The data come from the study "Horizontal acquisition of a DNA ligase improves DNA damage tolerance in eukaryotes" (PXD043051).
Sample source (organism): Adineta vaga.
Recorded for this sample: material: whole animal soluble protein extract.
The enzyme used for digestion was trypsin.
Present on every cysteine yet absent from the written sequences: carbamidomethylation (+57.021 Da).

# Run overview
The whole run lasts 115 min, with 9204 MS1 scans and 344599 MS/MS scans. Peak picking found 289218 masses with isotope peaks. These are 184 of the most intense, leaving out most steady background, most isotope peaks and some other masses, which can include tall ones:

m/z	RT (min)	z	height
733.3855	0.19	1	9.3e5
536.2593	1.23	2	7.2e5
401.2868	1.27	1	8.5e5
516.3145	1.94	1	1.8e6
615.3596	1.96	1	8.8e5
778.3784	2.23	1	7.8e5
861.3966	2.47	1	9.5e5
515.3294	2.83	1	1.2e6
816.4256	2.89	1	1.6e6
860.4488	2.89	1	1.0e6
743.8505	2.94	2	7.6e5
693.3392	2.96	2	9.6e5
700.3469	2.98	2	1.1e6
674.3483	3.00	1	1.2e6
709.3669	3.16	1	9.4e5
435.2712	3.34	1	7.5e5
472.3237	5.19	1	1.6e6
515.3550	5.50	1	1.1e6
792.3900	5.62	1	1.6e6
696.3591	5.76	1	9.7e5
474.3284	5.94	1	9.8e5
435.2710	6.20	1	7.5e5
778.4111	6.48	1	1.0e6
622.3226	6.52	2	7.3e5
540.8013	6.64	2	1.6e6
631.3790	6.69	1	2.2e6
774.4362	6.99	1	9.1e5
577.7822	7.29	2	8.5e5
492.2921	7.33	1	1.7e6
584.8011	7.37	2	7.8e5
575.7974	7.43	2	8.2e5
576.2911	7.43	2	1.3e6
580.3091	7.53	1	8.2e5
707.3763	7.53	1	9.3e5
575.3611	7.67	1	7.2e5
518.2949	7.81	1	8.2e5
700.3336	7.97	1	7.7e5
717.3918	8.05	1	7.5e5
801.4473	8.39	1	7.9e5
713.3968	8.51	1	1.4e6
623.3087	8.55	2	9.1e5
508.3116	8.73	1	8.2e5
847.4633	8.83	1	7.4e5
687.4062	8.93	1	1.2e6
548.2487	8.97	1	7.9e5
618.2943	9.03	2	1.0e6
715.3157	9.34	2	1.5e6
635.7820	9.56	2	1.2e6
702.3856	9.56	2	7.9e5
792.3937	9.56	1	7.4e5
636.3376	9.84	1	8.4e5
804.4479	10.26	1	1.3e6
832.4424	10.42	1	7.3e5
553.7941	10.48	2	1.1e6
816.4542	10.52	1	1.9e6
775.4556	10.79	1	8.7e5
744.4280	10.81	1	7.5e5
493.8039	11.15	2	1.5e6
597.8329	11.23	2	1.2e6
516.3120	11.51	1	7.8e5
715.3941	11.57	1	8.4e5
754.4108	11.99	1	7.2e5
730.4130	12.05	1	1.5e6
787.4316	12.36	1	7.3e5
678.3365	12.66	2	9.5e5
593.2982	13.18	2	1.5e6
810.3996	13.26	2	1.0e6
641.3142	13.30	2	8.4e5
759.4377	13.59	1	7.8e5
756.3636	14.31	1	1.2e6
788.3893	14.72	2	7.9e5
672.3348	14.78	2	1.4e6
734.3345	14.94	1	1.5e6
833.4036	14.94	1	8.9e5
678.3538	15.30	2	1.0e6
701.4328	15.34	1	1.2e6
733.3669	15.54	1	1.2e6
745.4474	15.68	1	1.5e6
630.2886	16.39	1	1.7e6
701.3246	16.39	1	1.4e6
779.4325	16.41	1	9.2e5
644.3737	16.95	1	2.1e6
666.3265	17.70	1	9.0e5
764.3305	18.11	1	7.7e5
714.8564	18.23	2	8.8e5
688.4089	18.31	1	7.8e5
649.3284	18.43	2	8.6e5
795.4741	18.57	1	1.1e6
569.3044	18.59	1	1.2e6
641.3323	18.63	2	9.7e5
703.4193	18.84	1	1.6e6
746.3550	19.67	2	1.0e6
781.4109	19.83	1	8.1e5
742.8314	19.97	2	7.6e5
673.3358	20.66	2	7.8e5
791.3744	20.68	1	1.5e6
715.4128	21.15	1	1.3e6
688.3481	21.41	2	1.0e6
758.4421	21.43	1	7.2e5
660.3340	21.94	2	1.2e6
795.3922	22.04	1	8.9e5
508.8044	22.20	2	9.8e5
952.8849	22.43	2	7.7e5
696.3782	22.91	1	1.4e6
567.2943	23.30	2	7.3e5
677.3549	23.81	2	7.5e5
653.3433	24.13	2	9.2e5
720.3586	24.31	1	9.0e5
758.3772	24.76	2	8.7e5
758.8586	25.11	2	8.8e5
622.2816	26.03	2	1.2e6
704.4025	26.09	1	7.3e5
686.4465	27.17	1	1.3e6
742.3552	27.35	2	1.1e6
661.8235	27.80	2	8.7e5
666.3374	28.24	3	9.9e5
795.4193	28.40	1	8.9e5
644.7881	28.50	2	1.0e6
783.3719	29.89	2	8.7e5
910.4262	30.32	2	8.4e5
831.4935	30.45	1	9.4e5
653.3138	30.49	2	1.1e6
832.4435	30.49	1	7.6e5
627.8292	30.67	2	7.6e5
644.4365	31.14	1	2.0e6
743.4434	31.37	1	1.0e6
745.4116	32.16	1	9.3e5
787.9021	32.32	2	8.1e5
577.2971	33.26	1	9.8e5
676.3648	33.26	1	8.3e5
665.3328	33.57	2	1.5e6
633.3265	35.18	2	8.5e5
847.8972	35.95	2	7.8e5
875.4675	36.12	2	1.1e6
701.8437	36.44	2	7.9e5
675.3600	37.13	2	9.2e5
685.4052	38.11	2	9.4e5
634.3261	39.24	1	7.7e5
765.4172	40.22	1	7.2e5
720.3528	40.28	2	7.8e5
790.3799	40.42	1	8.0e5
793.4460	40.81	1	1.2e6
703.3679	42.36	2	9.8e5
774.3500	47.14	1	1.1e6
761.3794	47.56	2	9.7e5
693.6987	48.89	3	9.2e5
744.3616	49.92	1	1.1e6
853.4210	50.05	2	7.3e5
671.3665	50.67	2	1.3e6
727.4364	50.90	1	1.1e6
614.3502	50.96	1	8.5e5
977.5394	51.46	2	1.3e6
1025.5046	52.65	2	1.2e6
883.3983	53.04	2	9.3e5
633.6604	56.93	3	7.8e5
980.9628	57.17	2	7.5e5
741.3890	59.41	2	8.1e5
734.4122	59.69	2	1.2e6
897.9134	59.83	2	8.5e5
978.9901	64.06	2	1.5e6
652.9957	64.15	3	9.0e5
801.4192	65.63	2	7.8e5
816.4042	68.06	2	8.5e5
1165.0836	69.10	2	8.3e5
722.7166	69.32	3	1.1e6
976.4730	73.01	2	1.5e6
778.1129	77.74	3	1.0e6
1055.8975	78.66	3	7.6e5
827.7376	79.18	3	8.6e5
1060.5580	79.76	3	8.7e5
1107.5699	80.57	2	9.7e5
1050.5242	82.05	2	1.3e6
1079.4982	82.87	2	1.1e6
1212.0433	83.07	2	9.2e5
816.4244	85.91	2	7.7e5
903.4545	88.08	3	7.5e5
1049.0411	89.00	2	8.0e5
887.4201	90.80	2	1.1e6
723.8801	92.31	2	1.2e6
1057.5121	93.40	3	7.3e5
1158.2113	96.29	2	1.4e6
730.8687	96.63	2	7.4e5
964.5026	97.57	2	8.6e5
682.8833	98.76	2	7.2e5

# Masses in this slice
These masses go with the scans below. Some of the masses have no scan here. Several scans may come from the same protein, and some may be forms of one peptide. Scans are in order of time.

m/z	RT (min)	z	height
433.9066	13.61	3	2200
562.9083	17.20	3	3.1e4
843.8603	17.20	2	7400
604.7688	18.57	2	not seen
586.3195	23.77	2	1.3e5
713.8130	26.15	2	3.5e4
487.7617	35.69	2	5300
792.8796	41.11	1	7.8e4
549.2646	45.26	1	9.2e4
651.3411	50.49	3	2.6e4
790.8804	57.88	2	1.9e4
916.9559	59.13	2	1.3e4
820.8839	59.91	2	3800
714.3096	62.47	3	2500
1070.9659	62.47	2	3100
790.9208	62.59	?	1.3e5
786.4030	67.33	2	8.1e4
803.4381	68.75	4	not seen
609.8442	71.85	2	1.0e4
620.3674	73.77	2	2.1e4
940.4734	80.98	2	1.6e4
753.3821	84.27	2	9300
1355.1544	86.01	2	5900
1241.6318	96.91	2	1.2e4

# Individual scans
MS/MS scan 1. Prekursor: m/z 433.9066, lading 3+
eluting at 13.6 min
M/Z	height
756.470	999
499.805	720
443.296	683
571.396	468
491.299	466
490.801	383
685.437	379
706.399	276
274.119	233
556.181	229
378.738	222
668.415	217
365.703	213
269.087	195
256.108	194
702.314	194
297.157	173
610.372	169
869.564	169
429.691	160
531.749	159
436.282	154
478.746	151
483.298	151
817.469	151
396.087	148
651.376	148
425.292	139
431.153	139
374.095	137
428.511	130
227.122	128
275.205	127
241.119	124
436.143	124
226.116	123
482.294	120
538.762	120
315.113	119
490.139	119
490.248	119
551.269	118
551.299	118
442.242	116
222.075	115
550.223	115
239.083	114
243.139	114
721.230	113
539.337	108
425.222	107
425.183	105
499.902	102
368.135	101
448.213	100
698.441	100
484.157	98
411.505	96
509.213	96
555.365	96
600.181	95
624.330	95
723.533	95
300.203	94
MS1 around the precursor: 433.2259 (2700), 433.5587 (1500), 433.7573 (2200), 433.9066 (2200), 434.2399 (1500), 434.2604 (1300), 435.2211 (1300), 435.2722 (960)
Likeliest peptide: DWEIANKPAKK
Estimated confidence: 0.99
From: Exosome complex component RRP45 (XAT740_LOCUS32858, A0A815JB34, Adineta ricciae)
Interpreted peaks: 274.119 -> a2; 275.205 -> y2; 378.738 -> y7++; 431.153 -> b3; 443.296 -> y4; 490.801 -> y9-H2O++; 491.299 -> y9-NH3++; 499.805 -> y9++; 571.396 -> y5; 668.415 -> y6-NH3; 685.437 -> y6; 756.470 -> y7; 869.564 -> y8

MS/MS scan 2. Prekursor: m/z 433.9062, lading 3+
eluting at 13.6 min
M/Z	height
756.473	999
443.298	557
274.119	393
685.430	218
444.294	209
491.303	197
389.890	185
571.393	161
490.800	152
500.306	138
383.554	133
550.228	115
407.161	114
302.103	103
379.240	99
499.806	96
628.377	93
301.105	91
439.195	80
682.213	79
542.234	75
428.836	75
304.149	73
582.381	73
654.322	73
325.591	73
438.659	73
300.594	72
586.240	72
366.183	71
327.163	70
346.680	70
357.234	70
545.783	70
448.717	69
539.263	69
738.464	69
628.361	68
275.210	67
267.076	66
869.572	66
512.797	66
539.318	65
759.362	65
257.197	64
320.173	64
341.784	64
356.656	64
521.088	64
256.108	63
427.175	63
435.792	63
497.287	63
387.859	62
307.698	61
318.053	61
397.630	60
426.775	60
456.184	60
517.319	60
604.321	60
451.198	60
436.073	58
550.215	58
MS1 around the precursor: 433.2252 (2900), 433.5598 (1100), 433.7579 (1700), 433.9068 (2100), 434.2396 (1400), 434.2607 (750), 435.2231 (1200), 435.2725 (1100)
Same precursor as scan 1 and at about the same time. The peaks in common include scan 1's y2, y4, y5, y6, y7, y8 and y9++.
Likeliest peptide: DWEIANKPAKK
Estimated confidence: 0.99
From: Exosome complex component RRP45 (XAT740_LOCUS32858, A0A815JB34, Adineta ricciae)
Interpreted peaks: 257.197 -> y2-H2O; 274.119 -> a2; 275.210 -> y2; 426.775 -> y8-NH3++; 443.298 -> y4; 490.800 -> y9-H2O++; 499.806 -> y9++; 571.393 -> y5; 685.430 -> y6; 756.473 -> y7; 869.572 -> y8

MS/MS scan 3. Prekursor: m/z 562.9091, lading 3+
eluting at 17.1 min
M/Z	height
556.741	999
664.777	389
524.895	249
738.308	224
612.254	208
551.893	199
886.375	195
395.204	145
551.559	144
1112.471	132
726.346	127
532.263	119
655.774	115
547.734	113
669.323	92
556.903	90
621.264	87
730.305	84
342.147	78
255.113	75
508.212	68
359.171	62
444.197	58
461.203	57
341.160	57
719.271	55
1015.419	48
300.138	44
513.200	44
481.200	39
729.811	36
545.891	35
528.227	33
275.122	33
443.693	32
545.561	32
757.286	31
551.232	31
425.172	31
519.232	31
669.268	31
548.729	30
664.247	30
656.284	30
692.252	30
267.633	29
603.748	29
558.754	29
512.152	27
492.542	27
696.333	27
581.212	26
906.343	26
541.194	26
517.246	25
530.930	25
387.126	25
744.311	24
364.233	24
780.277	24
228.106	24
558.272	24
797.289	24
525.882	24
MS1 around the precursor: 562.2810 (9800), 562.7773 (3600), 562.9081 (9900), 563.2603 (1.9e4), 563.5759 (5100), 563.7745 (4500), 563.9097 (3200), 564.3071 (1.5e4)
Likeliest peptide: NPFSEPECGHHYGR
Estimated confidence: 0.99
From: Exosome complex component RRP45 (XAT740_LOCUS32858, A0A815JB34, Adineta ricciae)
Interpreted peaks: 341.160 -> b3-H2O; 342.147 -> b3-NH3; 359.171 -> b3; 395.204 -> y3; 443.693 -> y7++; 461.203 -> internal PFSE; 492.542 -> y12+++; 508.212 -> y8++; 524.895 -> y13+++; 532.263 -> y4; 547.734 -> y9-H2O++; 556.741 -> y9++; 556.903 -> parent-H2O+++; 581.212 -> internal PECGH; 612.254 -> y10-H2O++; 621.264 -> y10++; 655.774 -> y11-H2O++; 664.777 -> y11++; 669.323 -> y5; 726.346 -> y6; 738.308 -> y12++; 886.375 -> y7; 1015.419 -> y8; 1112.471 -> y9

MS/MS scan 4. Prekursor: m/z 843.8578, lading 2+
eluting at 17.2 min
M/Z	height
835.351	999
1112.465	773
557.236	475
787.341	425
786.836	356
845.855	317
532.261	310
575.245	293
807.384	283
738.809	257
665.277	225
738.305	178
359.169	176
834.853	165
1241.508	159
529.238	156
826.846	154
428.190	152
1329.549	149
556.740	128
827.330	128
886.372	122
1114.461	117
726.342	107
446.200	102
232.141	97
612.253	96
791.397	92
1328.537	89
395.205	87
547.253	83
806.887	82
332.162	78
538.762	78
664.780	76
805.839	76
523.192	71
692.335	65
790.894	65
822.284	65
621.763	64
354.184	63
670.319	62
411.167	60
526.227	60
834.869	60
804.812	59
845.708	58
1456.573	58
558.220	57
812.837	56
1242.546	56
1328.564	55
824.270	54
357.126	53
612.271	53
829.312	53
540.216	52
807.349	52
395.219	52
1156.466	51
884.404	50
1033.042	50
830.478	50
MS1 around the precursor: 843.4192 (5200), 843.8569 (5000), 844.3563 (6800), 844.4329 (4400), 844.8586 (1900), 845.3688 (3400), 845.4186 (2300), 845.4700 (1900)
Same neutral mass as scan 3, at another charge and at about the same time. Shared peaks include that scan's y3, y4, y6, y7, y9, y9++, y11++ and y12++.
Likeliest peptide: NPFSEPECGHHYGR
Estimated confidence: 0.99
From: Exosome complex component RRP45 (XAT740_LOCUS32858, A0A815JB34, Adineta ricciae)
Interpreted peaks: 232.141 -> y2; 332.162 -> internal PFS; 359.169 -> b3; 395.205 -> y3; 428.190 -> b4-H2O; 446.200 -> b4; 532.261 -> y4; 547.253 -> a5; 556.740 -> y9++; 557.236 -> b5-H2O; 558.220 -> b5-NH3; 575.245 -> b5; 612.253 -> y10-H2O++; 664.780 -> y11++; 726.342 -> y6; 738.305 -> y12++; 738.809 -> y12++ 13C; 786.836 -> y13++; 787.341 -> y13++ 13C; 834.853 -> parent-H2O++; 835.351 -> parent-NH3++; 886.372 -> y7; 1112.465 -> y9; 1241.508 -> y10; 1328.537 -> y11

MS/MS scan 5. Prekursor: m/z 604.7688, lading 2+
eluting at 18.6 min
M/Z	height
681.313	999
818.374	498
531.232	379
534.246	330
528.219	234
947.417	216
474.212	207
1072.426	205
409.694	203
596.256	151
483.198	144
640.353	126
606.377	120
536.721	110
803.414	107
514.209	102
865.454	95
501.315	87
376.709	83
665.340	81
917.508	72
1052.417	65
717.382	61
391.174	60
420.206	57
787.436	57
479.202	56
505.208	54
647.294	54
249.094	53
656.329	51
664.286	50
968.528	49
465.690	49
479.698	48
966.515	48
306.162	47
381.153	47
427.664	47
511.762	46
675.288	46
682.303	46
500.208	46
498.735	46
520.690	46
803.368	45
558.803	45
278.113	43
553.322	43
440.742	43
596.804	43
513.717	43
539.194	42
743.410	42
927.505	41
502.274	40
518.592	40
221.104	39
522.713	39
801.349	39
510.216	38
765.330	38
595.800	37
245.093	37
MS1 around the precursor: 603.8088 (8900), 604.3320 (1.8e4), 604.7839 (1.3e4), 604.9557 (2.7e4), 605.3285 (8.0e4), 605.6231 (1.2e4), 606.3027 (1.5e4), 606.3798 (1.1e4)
Likeliest peptide: FNEHFNNMR
Estimated confidence: 0.99
From: Exosome complex component RRP45 (XAT740_LOCUS32858, A0A815JB34, Adineta ricciae)
Interpreted peaks: 245.093 -> b2-NH3; 306.162 -> y2; 381.153 -> internal NEH; 409.694 -> y6++; 420.206 -> y3; 474.212 -> y7++; 510.216 -> b4-H2O; 522.713 -> y8-NH3++; 528.219 -> b4; 531.232 -> y8++; 534.246 -> y4; 596.256 -> parent-NH3++; 647.294 -> a5; 664.286 -> y5-NH3; 675.288 -> b5; 681.313 -> y5; 801.349 -> y6-NH3; 818.374 -> y6; 947.417 -> y7

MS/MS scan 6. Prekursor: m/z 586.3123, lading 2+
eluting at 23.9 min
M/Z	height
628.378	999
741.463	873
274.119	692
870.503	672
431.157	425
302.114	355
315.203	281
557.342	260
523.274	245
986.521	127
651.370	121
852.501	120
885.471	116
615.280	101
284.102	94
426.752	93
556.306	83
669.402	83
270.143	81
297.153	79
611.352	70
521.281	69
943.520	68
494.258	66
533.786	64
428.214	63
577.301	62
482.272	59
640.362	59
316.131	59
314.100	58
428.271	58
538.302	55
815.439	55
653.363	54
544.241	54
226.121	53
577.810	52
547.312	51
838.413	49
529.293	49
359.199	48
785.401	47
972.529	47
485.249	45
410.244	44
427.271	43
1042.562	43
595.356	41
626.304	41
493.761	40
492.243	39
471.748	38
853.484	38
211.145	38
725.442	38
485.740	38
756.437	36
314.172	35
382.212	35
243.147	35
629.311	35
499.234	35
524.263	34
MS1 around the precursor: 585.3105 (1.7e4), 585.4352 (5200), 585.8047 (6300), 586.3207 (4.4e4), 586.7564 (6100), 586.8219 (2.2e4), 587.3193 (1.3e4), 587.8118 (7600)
Against scan 2, the neutral mass is about 128.09 Da lighter. Shifted by that mass: scan 2's y4 to 315.203 (y3 here), y6 to 557.342 (y5 here), y7 to 628.378 (y6 here).
Likeliest peptide: DWEIANKPAK
Estimated confidence: 0.99
From: Exosome complex component RRP45 (XAT740_LOCUS32858, A0A815JB34, Adineta ricciae)
Interpreted peaks: 243.147 -> internal NK; 274.119 -> a2; 284.102 -> b2-H2O; 302.114 -> b2; 314.172 -> internal EIA; 315.203 -> y3; 316.131 -> internal WE; 426.752 -> y8-H2O++; 428.214 -> internal EIAN; 431.157 -> b3; 544.241 -> b4; 557.342 -> y5; 577.301 -> parent-H2O++; 611.352 -> y6-NH3; 615.280 -> b5; 628.378 -> y6; 741.463 -> y7; 852.501 -> y8-H2O; 853.484 -> y8-NH3; 870.503 -> y8

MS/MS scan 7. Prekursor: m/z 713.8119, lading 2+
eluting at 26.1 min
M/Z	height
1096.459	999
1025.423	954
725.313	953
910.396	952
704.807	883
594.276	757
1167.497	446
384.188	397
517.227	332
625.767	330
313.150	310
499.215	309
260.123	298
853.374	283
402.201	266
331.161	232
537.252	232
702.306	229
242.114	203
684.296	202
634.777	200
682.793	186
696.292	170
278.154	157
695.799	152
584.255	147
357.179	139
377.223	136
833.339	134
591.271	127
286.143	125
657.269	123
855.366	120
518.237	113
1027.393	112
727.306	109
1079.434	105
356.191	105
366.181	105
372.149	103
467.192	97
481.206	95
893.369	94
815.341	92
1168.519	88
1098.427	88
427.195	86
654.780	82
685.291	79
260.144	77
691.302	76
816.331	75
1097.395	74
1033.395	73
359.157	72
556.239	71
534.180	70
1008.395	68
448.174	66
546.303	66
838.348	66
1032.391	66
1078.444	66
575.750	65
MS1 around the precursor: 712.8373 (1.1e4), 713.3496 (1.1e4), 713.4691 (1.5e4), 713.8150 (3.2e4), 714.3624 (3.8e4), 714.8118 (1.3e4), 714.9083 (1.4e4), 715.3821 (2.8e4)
Likeliest peptide: TGTAADGQMGCVMK
Estimated confidence: 0.99
From: Exosome complex component RRP45 (XAT740_LOCUS32858, A0A815JB34, Adineta ricciae)
Interpreted peaks: 242.114 -> b3-H2O; 260.123 -> b3; 260.144 -> y2-H2O; 278.154 -> y2; 313.150 -> b4-H2O; 331.161 -> b4; 359.157 -> internal TAAD; 377.223 -> y3; 384.188 -> b5-H2O; 402.201 -> b5; 427.195 -> y7++; 499.215 -> b6-H2O; 517.227 -> b6; 537.252 -> y4; 556.239 -> b7-H2O; 584.255 -> y11++; 594.276 -> y5; 625.767 -> y12-H2O++; 634.777 -> y12++; 654.780 -> y13-NH3++; 684.296 -> b8-H2O; 702.306 -> b8; 704.807 -> parent-H2O++; 725.313 -> y6; 815.341 -> b9-H2O; 816.331 -> b9-NH3; 833.339 -> b9; 853.374 -> y7; 893.369 -> y8-NH3; 910.396 -> y8; 1008.395 -> y9-NH3; 1025.423 -> y9; 1032.391 -> b11-H2O; 1033.395 -> b11-H2O 13C; 1078.444 -> y10-H2O; 1079.434 -> y10-NH3; 1096.459 -> y10; 1167.497 -> y11

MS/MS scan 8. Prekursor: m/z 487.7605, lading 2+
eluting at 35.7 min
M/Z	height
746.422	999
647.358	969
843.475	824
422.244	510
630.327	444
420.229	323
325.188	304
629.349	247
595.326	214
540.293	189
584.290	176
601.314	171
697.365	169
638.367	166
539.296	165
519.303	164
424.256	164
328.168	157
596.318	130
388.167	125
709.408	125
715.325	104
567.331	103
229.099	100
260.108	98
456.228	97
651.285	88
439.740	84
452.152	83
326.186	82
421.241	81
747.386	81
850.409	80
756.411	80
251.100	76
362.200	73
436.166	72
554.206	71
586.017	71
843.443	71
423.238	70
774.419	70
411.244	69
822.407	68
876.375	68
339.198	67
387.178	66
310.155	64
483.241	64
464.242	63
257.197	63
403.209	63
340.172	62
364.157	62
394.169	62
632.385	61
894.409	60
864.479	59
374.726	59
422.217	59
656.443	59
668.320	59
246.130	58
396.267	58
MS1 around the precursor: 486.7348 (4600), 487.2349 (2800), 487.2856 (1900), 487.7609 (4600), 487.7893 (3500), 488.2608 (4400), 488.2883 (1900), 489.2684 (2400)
Likeliest peptide: MPVQVCIK
Estimated confidence: 0.99
From: a variant or close relative of Exosome complex component RRP45 (XAT740_LOCUS32858, A0A815JB34, Adineta ricciae)
Interpreted peaks: 229.099 -> b2; 260.108 -> internal VC; 310.155 -> b3-H2O; 325.188 -> internal PVQ; 328.168 -> b3; 388.167 -> internal QVC; 420.229 -> y3; 422.244 -> y7++; 424.256 -> internal PVQV; 456.228 -> b4; 519.303 -> y4; 584.290 -> internal PVQVC; 630.327 -> y5-NH3; 647.358 -> y5; 715.325 -> b6; 746.422 -> y6; 843.475 -> y7

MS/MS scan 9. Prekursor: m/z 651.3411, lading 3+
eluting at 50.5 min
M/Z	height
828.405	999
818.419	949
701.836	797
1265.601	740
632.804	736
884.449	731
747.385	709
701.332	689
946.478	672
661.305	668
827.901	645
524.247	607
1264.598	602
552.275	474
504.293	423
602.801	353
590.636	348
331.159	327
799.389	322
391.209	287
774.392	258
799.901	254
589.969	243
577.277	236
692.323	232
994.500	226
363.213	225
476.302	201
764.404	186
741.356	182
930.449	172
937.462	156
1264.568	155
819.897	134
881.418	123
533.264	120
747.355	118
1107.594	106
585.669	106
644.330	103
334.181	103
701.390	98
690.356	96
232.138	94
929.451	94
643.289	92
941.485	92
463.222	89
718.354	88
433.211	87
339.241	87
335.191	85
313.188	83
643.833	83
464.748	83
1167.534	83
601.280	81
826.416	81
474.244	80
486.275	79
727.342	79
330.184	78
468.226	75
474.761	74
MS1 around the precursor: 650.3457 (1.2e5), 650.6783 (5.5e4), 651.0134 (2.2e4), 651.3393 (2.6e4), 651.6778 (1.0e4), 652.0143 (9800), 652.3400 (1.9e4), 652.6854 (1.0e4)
Likeliest peptide: ALIGPVHPTEYLHYEGR
Estimated confidence: 0.99
From: Exosome complex component RRP45 (XAT740_LOCUS32858, A0A815JB34, Adineta ricciae)
Interpreted peaks: 232.138 -> y2; 331.159 -> y5++; 391.209 -> internal GPVH; 524.247 -> y4; 552.275 -> y14+++; 577.277 -> internal YLHY; 589.969 -> y15+++; 632.804 -> y10++; 643.289 -> y5-H2O; 661.305 -> y5; 692.323 -> y11-H2O++; 701.332 -> y11++; 701.836 -> y11++ 13C; 741.356 -> internal PTEYLH; 774.392 -> y6; 799.389 -> y13++; 827.901 -> y14++; 828.405 -> y14++ 13C; 884.449 -> y15++; 937.462 -> y7; 1167.534 -> y9; 1264.598 -> y10; 1265.601 -> y10 13C

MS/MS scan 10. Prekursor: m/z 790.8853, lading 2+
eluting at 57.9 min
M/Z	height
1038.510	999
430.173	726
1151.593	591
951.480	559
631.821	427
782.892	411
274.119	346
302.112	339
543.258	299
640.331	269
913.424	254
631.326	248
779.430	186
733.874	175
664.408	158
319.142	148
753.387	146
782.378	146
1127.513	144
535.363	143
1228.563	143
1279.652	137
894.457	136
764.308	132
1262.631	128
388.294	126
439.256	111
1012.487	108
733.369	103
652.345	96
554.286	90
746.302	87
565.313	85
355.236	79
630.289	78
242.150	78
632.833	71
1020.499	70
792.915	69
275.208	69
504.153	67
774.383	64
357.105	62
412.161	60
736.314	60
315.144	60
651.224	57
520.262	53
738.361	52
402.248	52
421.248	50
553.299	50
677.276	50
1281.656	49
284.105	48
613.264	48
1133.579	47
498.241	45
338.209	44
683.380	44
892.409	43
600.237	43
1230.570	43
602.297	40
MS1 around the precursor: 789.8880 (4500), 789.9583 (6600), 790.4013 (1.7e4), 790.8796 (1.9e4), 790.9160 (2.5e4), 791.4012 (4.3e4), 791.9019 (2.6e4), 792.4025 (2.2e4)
Likeliest peptide: DWQLSGDDEFLKK
Estimated confidence: 0.99
From: Exosome complex component RRP45 (XAT740_LOCUS32858, A0A815JB34, Adineta ricciae)
Interpreted peaks: 242.150 -> internal QL; 274.119 -> a2; 275.208 -> y2; 284.105 -> b2-H2O; 302.112 -> b2; 315.144 -> internal WQ; 388.294 -> y3; 412.161 -> b3-H2O; 430.173 -> b3; 535.363 -> y4; 543.258 -> b4; 602.297 -> a5; 613.264 -> b5-NH3; 630.289 -> b5; 631.326 -> y11-H2O++; 631.821 -> y11-NH3++; 640.331 -> y11++; 664.408 -> y5; 733.369 -> y12++; 733.874 -> y12++ 13C; 779.430 -> y6; 782.378 -> parent-NH3++; 894.457 -> y7; 951.480 -> y8; 1020.499 -> y9-H2O; 1038.510 -> y9; 1133.579 -> y10-H2O; 1151.593 -> y10; 1262.631 -> y11-NH3; 1279.652 -> y11

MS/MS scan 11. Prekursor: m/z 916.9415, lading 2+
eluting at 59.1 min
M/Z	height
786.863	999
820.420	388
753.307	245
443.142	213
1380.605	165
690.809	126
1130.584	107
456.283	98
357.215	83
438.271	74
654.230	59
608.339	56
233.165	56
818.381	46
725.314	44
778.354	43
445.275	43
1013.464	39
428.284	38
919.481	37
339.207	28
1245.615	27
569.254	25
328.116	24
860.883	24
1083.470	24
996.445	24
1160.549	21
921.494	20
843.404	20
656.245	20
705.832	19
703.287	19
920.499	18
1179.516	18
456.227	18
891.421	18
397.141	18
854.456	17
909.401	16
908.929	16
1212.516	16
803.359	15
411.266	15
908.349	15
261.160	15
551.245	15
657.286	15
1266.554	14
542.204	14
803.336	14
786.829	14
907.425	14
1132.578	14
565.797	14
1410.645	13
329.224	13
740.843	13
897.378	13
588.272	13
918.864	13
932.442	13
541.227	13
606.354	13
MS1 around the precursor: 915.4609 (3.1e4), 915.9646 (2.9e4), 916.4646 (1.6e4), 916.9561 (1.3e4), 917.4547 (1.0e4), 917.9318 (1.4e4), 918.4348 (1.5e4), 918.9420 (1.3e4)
Likeliest peptide: FIPDDDPNVPDYQLGK
Estimated confidence: 0.99
From: Exosome complex component RRP45 (XAT740_LOCUS32858, A0A815JB34, Adineta ricciae)
Interpreted peaks: 233.165 -> a2; 261.160 -> b2; 328.116 -> internal PDD; 443.142 -> internal PDDD; 445.275 -> y4; 565.797 -> y10++; 588.272 -> b5; 608.339 -> y5; 703.287 -> b6; 778.354 -> y14-NH3++; 786.863 -> y14++; 820.420 -> y7; 843.404 -> y15++; 919.481 -> y8; 996.445 -> b9-NH3; 1013.464 -> b9; 1130.584 -> y10; 1245.615 -> y11

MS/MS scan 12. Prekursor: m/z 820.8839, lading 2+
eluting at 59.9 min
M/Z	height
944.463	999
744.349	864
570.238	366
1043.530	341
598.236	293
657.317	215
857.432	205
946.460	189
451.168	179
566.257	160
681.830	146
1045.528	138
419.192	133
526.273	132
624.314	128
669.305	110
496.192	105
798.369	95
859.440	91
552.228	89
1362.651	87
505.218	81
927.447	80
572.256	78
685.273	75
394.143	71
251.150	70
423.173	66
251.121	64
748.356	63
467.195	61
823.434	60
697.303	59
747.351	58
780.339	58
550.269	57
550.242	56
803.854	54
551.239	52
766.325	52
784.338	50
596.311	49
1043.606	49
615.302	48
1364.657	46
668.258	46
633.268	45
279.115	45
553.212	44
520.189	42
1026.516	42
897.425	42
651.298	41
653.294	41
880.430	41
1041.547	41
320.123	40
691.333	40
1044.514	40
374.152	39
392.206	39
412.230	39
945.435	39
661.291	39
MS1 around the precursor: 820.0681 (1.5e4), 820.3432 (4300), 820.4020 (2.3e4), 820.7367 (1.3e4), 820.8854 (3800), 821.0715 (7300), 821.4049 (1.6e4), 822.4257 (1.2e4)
Likeliest peptide: FMDGFVSISMNQHK
Estimated confidence: 0.99
From: Exosome complex component RRP45 (XAT740_LOCUS32858, A0A815JB34, Adineta ricciae)
Interpreted peaks: 251.121 -> a2; 279.115 -> b2; 320.123 -> internal DGF; 374.152 -> internal MNQ; 394.143 -> b3; 412.230 -> y3; 419.192 -> internal DGFV; 423.173 -> a4; 451.168 -> b4; 526.273 -> y4; 570.238 -> a5; 598.236 -> b5; 615.302 -> y11-H2O++; 624.314 -> y11++; 657.317 -> y5; 669.305 -> a6; 681.830 -> y12++; 697.303 -> b6; 744.349 -> y6; 747.351 -> y13++; 766.325 -> b7-H2O; 784.338 -> b7; 857.432 -> y7; 897.425 -> b8; 927.447 -> y8-NH3; 944.463 -> y8; 1026.516 -> y9-NH3; 1043.530 -> y9; 1362.651 -> y12

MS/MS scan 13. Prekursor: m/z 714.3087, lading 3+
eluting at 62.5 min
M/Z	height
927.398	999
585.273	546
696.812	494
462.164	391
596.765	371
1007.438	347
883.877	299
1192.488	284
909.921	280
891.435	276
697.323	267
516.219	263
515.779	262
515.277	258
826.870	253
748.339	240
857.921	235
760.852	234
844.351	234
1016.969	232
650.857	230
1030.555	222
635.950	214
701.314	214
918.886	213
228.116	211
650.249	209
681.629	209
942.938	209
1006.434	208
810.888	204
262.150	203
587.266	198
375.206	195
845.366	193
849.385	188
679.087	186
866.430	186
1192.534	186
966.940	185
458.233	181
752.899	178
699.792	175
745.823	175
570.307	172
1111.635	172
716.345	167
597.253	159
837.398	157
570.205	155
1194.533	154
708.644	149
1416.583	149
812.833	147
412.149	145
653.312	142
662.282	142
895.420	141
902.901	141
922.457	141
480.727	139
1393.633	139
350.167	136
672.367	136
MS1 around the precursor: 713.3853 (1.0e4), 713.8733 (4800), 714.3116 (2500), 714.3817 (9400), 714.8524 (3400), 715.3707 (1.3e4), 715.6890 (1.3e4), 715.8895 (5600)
Likeliest peptide: TWSDMQSLWSGNYHSADR
Estimated confidence: 0.99
From: Arf-GAP domain-containing protein (EDS130_LOCUS26023, A0A814XAQ8, Adineta ricciae)
Interpreted peaks: 462.164 -> internal SDMQ; 585.273 -> y5; 596.765 -> y10++; 653.312 -> y11++; 696.812 -> y12++; 708.644 -> parent-NH3+++; 748.339 -> y6; 760.852 -> y13++; 845.366 -> y7-NH3; 883.877 -> y15++; 918.886 -> y16-NH3++; 927.398 -> y16++; 1006.434 -> y9; 1192.534 -> y10

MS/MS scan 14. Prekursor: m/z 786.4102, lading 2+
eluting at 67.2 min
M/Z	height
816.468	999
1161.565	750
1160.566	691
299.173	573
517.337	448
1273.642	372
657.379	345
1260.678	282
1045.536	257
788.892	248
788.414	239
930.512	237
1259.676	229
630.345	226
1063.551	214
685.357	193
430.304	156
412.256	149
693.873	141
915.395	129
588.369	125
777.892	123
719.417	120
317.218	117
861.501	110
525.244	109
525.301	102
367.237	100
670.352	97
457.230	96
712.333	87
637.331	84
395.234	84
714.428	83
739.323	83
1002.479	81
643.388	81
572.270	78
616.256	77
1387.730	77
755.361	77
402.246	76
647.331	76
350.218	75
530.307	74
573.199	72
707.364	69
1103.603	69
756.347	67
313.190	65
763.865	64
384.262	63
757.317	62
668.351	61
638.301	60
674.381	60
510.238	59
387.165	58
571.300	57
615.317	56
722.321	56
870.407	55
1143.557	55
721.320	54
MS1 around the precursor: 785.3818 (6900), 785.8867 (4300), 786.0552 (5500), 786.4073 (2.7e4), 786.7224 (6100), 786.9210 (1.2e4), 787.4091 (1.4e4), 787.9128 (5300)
Likeliest peptide: no peptide assigned

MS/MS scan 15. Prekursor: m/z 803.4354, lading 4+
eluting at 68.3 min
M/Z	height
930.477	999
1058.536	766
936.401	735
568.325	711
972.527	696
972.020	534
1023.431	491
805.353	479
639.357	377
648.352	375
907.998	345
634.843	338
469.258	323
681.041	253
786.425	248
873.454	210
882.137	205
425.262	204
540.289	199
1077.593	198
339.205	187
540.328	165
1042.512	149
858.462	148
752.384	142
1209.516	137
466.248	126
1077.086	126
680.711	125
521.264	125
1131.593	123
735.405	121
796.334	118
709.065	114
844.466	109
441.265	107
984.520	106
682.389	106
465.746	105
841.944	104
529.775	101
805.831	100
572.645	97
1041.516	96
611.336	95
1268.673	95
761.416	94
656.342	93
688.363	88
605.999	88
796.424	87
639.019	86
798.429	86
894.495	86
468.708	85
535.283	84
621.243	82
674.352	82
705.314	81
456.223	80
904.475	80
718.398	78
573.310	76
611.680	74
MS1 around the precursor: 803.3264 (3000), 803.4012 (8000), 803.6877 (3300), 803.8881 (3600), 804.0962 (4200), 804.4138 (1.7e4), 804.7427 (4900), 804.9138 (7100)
Likeliest peptide: none found

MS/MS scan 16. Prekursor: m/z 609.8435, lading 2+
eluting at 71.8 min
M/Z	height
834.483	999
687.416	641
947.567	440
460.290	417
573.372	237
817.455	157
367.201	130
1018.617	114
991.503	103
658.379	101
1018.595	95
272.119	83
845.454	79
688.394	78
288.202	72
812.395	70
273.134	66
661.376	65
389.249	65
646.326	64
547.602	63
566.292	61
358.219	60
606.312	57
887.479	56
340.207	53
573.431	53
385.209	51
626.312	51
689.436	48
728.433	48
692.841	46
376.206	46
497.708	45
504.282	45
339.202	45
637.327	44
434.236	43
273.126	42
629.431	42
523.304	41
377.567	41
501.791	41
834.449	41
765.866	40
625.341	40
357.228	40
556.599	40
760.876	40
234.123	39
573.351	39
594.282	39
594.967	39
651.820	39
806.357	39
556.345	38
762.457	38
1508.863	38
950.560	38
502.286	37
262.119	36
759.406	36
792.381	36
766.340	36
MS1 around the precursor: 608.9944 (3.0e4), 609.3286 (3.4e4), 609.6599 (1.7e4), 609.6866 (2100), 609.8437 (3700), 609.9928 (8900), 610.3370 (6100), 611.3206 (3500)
Likeliest peptide: EAALFNLATLR
Estimated confidence: 0.99
From: Exosome complex component RRP45 (XAT740_LOCUS32858, A0A815JB34, Adineta ricciae)
Interpreted peaks: 234.123 -> internal FN-CO; 262.119 -> internal FN; 272.119 -> b3; 288.202 -> y2; 367.201 -> b4-H2O; 385.209 -> b4; 389.249 -> y3; 460.290 -> y4; 556.345 -> y5-NH3; 573.372 -> y5; 646.326 -> b6; 687.416 -> y6; 759.406 -> b7; 817.455 -> y7-NH3; 834.483 -> y7; 947.567 -> y8; 1018.595 -> y9

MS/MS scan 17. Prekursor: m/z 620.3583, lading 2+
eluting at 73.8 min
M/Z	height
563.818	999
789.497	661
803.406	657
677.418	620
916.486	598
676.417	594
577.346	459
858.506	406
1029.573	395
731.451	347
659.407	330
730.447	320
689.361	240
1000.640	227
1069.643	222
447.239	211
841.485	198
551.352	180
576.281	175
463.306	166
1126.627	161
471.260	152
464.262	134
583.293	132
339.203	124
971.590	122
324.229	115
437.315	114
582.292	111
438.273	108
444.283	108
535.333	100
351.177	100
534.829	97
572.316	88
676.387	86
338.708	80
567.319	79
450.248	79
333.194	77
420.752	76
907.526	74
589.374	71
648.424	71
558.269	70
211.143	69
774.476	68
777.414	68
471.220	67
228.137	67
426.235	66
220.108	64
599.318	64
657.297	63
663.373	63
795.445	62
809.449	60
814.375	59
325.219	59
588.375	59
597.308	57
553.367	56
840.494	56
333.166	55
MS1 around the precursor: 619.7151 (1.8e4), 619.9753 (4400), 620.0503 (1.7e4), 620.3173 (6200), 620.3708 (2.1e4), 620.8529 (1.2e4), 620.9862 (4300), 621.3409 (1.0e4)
Likeliest peptide: IPLINLENWK
Estimated confidence: 0.99
From: Exosome complex component RRP45 (XAT740_LOCUS32858, A0A815JB34, Adineta ricciae)
Interpreted peaks: 211.143 -> b2; 324.229 -> b3; 333.194 -> y2; 437.315 -> b4; 438.273 -> internal PLIN; 447.239 -> y3; 471.220 -> internal NLEN; 551.352 -> b5; 558.269 -> y4-H2O; 563.818 -> y9++; 576.281 -> y4; 689.361 -> y5; 803.406 -> y6; 907.526 -> b8; 916.486 -> y7; 1029.573 -> y8; 1126.627 -> y9
Probably mixed in: LIVHNVLPIQAATNILK [z=3] - 463.306 -> b4; 577.346 -> b5; 588.375 -> y5; 659.407 -> y6; 676.417 -> b6; 730.447 -> y7; 789.497 -> b7; 858.506 -> y8; 971.590 -> y9

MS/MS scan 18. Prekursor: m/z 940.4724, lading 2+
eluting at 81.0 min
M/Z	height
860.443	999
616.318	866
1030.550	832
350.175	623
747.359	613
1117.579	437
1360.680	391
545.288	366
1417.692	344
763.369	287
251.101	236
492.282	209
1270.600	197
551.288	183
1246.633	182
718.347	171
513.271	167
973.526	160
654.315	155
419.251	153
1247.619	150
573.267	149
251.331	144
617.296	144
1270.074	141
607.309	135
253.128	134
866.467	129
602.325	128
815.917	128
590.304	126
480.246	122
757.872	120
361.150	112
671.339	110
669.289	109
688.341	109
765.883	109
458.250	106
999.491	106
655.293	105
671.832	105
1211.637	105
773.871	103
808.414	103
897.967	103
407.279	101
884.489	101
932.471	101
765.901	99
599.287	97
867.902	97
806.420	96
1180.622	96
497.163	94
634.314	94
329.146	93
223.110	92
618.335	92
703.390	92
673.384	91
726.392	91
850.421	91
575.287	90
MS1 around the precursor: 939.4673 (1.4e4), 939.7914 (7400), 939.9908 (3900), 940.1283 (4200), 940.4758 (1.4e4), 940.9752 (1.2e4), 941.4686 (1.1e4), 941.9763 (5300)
Likeliest peptide: SYVLGNESGLLMASWPR
Estimated confidence: 0.99
From: Exosome complex component RRP45 (XAT740_LOCUS32858, A0A815JB34, Adineta ricciae)
Interpreted peaks: 223.110 -> a2; 251.101 -> b2; 350.175 -> b3; 458.250 -> y3; 545.288 -> y4; 599.287 -> y5-NH3; 616.318 -> y5; 617.296 -> b6-NH3; 634.314 -> b6; 671.832 -> y12-H2O++; 747.359 -> y6; 763.369 -> b7; 765.883 -> y14++; 806.420 -> y15-H2O++; 860.443 -> y7; 973.526 -> y8; 1030.550 -> y9; 1117.579 -> y10; 1246.633 -> y11; 1247.619 -> b12-NH3; 1360.680 -> y12; 1417.692 -> y13

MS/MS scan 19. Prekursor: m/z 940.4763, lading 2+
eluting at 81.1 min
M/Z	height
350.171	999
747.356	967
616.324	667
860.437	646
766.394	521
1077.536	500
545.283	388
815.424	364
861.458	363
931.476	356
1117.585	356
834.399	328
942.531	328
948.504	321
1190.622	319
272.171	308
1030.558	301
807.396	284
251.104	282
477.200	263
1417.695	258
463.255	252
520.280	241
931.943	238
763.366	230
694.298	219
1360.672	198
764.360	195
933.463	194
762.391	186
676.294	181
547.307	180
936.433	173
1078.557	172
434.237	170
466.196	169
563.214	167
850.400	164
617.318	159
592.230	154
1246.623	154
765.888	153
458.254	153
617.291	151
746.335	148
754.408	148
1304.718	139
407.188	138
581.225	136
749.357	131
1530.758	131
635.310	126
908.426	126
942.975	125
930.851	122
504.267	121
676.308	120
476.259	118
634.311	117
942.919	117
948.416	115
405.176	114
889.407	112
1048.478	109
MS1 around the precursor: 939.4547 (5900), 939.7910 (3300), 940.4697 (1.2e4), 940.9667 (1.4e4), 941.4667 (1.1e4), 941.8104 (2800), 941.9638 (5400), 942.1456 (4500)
Same precursor as scan 18 and at about the same time. Shared peaks include scan 18's y6, y7, y9, y10, y11, y12, y13 and y14++.
Likeliest peptide: SYVLGNESGLLMASWPR
Estimated confidence: 0.99
From: Exosome complex component RRP45 (XAT740_LOCUS32858, A0A815JB34, Adineta ricciae)
Interpreted peaks: 251.104 -> b2; 272.171 -> y2; 350.171 -> b3; 458.254 -> y3; 463.255 -> b4; 520.280 -> b5; 545.283 -> y4; 616.324 -> y5; 617.291 -> b6-NH3; 634.311 -> b6; 746.335 -> b7-NH3; 747.356 -> y6; 763.366 -> b7; 765.888 -> y14++; 815.424 -> y15++; 850.400 -> b8; 860.437 -> y7; 889.407 -> b9-H2O; 931.476 -> parent-H2O++; 931.943 -> parent-NH3++; 1030.558 -> y9; 1117.585 -> y10; 1246.623 -> y11; 1360.672 -> y12; 1417.695 -> y13; 1530.758 -> y14

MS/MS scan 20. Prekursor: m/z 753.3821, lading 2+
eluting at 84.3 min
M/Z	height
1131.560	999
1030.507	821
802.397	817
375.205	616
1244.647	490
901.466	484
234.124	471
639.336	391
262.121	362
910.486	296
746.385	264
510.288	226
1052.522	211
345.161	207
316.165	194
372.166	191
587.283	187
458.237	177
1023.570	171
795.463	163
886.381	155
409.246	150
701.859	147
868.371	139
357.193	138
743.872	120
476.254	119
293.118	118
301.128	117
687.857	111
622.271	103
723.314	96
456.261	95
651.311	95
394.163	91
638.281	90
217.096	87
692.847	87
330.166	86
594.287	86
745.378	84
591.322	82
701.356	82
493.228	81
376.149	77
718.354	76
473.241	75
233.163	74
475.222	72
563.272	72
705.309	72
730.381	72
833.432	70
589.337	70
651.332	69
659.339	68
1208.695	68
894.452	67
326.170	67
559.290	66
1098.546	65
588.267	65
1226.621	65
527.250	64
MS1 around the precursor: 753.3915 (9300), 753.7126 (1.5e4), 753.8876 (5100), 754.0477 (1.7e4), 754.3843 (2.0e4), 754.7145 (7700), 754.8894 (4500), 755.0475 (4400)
Likeliest peptide: NFLTEVYETYVK
Estimated confidence: 0.99
From: Trafficking protein particle complex subunit 2 (EDS130_LOCUS8610, A0A813Y348, Adineta ricciae)
Interpreted peaks: 234.124 -> a2; 262.121 -> b2; 330.166 -> internal TEV; 357.193 -> b3-H2O; 375.205 -> b3; 376.149 -> internal YET-H2O; 394.163 -> internal YET; 409.246 -> y3; 458.237 -> b4-H2O; 476.254 -> b4; 493.228 -> internal TEVY; 510.288 -> y4; 587.283 -> b5-H2O; 588.267 -> b5-NH3; 639.336 -> y5; 687.857 -> y11-NH3++; 802.397 -> y6; 901.466 -> y7; 1030.507 -> y8; 1131.560 -> y9; 1226.621 -> y10-H2O; 1244.647 -> y10

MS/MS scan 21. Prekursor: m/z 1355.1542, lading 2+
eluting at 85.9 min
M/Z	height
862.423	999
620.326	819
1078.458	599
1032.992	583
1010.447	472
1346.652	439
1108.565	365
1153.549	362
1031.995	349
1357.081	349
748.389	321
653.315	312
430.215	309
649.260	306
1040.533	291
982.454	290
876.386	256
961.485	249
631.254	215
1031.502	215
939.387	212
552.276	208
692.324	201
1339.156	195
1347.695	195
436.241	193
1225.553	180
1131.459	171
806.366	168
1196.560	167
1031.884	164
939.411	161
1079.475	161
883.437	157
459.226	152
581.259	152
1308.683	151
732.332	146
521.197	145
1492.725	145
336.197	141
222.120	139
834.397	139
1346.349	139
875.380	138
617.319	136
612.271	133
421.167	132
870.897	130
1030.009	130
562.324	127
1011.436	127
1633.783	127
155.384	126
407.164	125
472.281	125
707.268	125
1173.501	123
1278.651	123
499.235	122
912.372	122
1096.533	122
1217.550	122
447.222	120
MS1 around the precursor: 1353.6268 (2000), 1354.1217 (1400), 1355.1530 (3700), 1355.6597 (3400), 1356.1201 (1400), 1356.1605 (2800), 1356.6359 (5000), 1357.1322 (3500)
Likeliest peptide: YSTVTTGNDAPFFSIFVNQPSTSTK
Estimated confidence: 0.90
From: a variant or close relative of Exosome complex component RRP45 (XAT740_LOCUS32858, A0A815JB34, Adineta ricciae)
Interpreted peaks: 436.241 -> y4; 552.276 -> b5; 620.326 -> y6; 653.315 -> b6; 692.324 -> b7-H2O; 748.389 -> y7; 806.366 -> b8-H2O; 862.423 -> y8; 939.411 -> b9; 961.485 -> y9; 982.454 -> a10; 1010.447 -> b10; 1108.565 -> y10; 1308.683 -> y12; 1346.652 -> parent-NH3++

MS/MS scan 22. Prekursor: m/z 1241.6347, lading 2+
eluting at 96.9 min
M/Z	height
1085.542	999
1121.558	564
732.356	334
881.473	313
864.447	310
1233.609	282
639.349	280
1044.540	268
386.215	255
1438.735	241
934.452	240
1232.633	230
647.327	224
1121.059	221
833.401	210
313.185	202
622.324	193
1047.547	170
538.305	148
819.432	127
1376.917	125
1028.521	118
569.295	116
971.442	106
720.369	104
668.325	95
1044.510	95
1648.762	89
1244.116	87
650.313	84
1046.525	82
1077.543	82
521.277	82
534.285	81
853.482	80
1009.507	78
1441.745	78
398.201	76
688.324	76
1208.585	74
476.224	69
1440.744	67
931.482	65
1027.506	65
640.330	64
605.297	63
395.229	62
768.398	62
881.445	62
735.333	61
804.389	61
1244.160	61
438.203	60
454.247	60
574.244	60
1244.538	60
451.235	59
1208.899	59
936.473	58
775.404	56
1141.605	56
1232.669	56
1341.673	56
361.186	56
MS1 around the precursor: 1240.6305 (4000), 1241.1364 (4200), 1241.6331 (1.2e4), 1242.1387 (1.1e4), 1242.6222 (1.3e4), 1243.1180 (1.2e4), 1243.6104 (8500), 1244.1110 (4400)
Likeliest peptide: QIAPGATELYPFFITWNFPNR
Estimated confidence: 0.99
From: Exosome complex component RRP45 (XAT740_LOCUS32858, A0A815JB34, Adineta ricciae)
Interpreted peaks: 313.185 -> b3; 386.215 -> y3; 521.277 -> b6-NH3; 538.305 -> b6; 569.295 -> internal PGATEL; 622.324 -> b7-NH3; 639.349 -> b7; 647.327 -> y5; 768.398 -> b8; 833.401 -> y6; 853.482 -> a9; 864.447 -> b9-NH3; 881.473 -> b9; 934.452 -> y7; 1027.506 -> b10-NH3; 1028.521 -> y17-NH3++; 1044.540 -> b10; 1047.547 -> y8; 1085.542 -> y18++; 1121.059 -> y19++; 1121.558 -> y19++ 13C; 1141.605 -> b11; 1232.633 -> parent-H2O++; 1341.673 -> y10; 1438.735 -> y11

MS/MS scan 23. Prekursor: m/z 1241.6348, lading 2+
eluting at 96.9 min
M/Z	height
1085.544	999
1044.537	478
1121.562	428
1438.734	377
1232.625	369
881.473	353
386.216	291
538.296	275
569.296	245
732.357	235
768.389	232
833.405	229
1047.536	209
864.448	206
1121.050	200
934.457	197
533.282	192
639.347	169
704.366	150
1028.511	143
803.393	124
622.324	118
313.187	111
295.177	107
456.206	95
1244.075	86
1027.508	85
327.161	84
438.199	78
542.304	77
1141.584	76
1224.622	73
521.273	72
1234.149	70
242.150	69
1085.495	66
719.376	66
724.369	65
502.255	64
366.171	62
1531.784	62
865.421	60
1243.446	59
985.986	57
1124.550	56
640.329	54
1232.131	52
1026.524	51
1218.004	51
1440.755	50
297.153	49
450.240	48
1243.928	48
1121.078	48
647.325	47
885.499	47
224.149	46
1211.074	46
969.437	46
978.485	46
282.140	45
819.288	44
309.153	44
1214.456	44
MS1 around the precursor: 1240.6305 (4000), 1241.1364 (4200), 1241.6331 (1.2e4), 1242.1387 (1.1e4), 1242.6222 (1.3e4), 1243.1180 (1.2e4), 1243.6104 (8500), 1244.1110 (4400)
The same precursor as scan 22 and at about the same time. The peaks in common include scan 22's b11, y3, y5, y6, y7, y8, y11 and y18++.
Likeliest peptide: QIAPGATELYPFFITWNFPNR
Estimated confidence: 0.99
From: Exosome complex component RRP45 (XAT740_LOCUS32858, A0A815JB34, Adineta ricciae)
Interpreted peaks: 242.150 -> b2; 295.177 -> b3-H2O; 313.187 -> b3; 386.216 -> y3; 450.240 -> b5-NH3; 456.206 -> internal PGATE; 521.273 -> b6-NH3; 533.282 -> y4; 538.296 -> b6; 569.296 -> internal PGATEL; 622.324 -> b7-NH3; 639.347 -> b7; 647.325 -> y5; 768.389 -> b8; 833.405 -> y6; 864.448 -> b9-NH3; 881.473 -> b9; 934.457 -> y7; 1026.524 -> b10-H2O; 1027.508 -> b10-NH3; 1028.511 -> y17-NH3++; 1044.537 -> b10; 1047.536 -> y8; 1085.544 -> y18++; 1141.584 -> b11; 1232.625 -> parent-H2O++; 1438.734 -> y11; 1531.784 -> b14-NH3

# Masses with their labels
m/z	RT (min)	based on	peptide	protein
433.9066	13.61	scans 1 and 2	DWEIANKPAKK	Exosome complex component RRP45 (A0A815JB34)
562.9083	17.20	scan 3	NPFSEPECGHHYGR	Exosome complex component RRP45 (A0A815JB34)
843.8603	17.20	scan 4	NPFSEPECGHHYGR	Exosome complex component RRP45 (A0A815JB34)
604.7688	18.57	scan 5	FNEHFNNMR	Exosome complex component RRP45 (A0A815JB34)
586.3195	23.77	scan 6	DWEIANKPAK	Exosome complex component RRP45 (A0A815JB34)
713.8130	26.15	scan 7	TGTAADGQMGCVMK	Exosome complex component RRP45 (A0A815JB34)
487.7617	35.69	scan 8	MPVQVCIK	a variant or close relative of Exosome complex component RRP45 (A0A815JB34)
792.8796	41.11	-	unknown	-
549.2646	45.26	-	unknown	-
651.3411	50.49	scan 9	ALIGPVHPTEYLHYEGR	Exosome complex component RRP45 (A0A815JB34)
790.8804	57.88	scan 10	DWQLSGDDEFLKK	Exosome complex component RRP45 (A0A815JB34)
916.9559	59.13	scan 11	FIPDDDPNVPDYQLGK	Exosome complex component RRP45 (A0A815JB34)
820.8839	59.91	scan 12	FMDGFVSISMNQHK	Exosome complex component RRP45 (A0A815JB34)
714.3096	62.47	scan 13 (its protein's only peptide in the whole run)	TWSDMQSLWSGNYHSADR	Arf-GAP domain-containing protein (A0A814XAQ8) (rests on one peptide)
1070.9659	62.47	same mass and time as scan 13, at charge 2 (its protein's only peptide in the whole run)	TWSDMQSLWSGNYHSADR	Arf-GAP domain-containing protein (A0A814XAQ8) (rests on one peptide)
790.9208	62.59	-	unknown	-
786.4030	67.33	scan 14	unknown	-
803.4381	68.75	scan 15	unknown	-
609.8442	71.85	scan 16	EAALFNLATLR	Exosome complex component RRP45 (A0A815JB34)
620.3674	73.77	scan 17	IPLINLENWK	Exosome complex component RRP45 (A0A815JB34)
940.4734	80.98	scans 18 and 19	SYVLGNESGLLMASWPR	Exosome complex component RRP45 (A0A815JB34)
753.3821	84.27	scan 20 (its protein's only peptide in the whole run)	NFLTEVYETYVK	Trafficking protein particle complex subunit 2 (A0A813Y348) (rests on one peptide)
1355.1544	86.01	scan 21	YSTVTTGNDAPFFSIFVNQPSTSTK	a variant or close relative of Exosome complex component RRP45 (A0A815JB34)
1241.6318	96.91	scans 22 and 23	QIAPGATELYPFFITWNFPNR	Exosome complex component RRP45 (A0A815JB34)

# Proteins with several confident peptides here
- Scans 1, 2, 3, 4, 5, 6, 7, 8, 9, 10, 11, 12, 16, 17, 18, 19, 21, 22 and 23: 15 peptides of Exosome complex component RRP45 (XAT740_LOCUS32858, A0A815JB34, Adineta ricciae) or of its close relatives.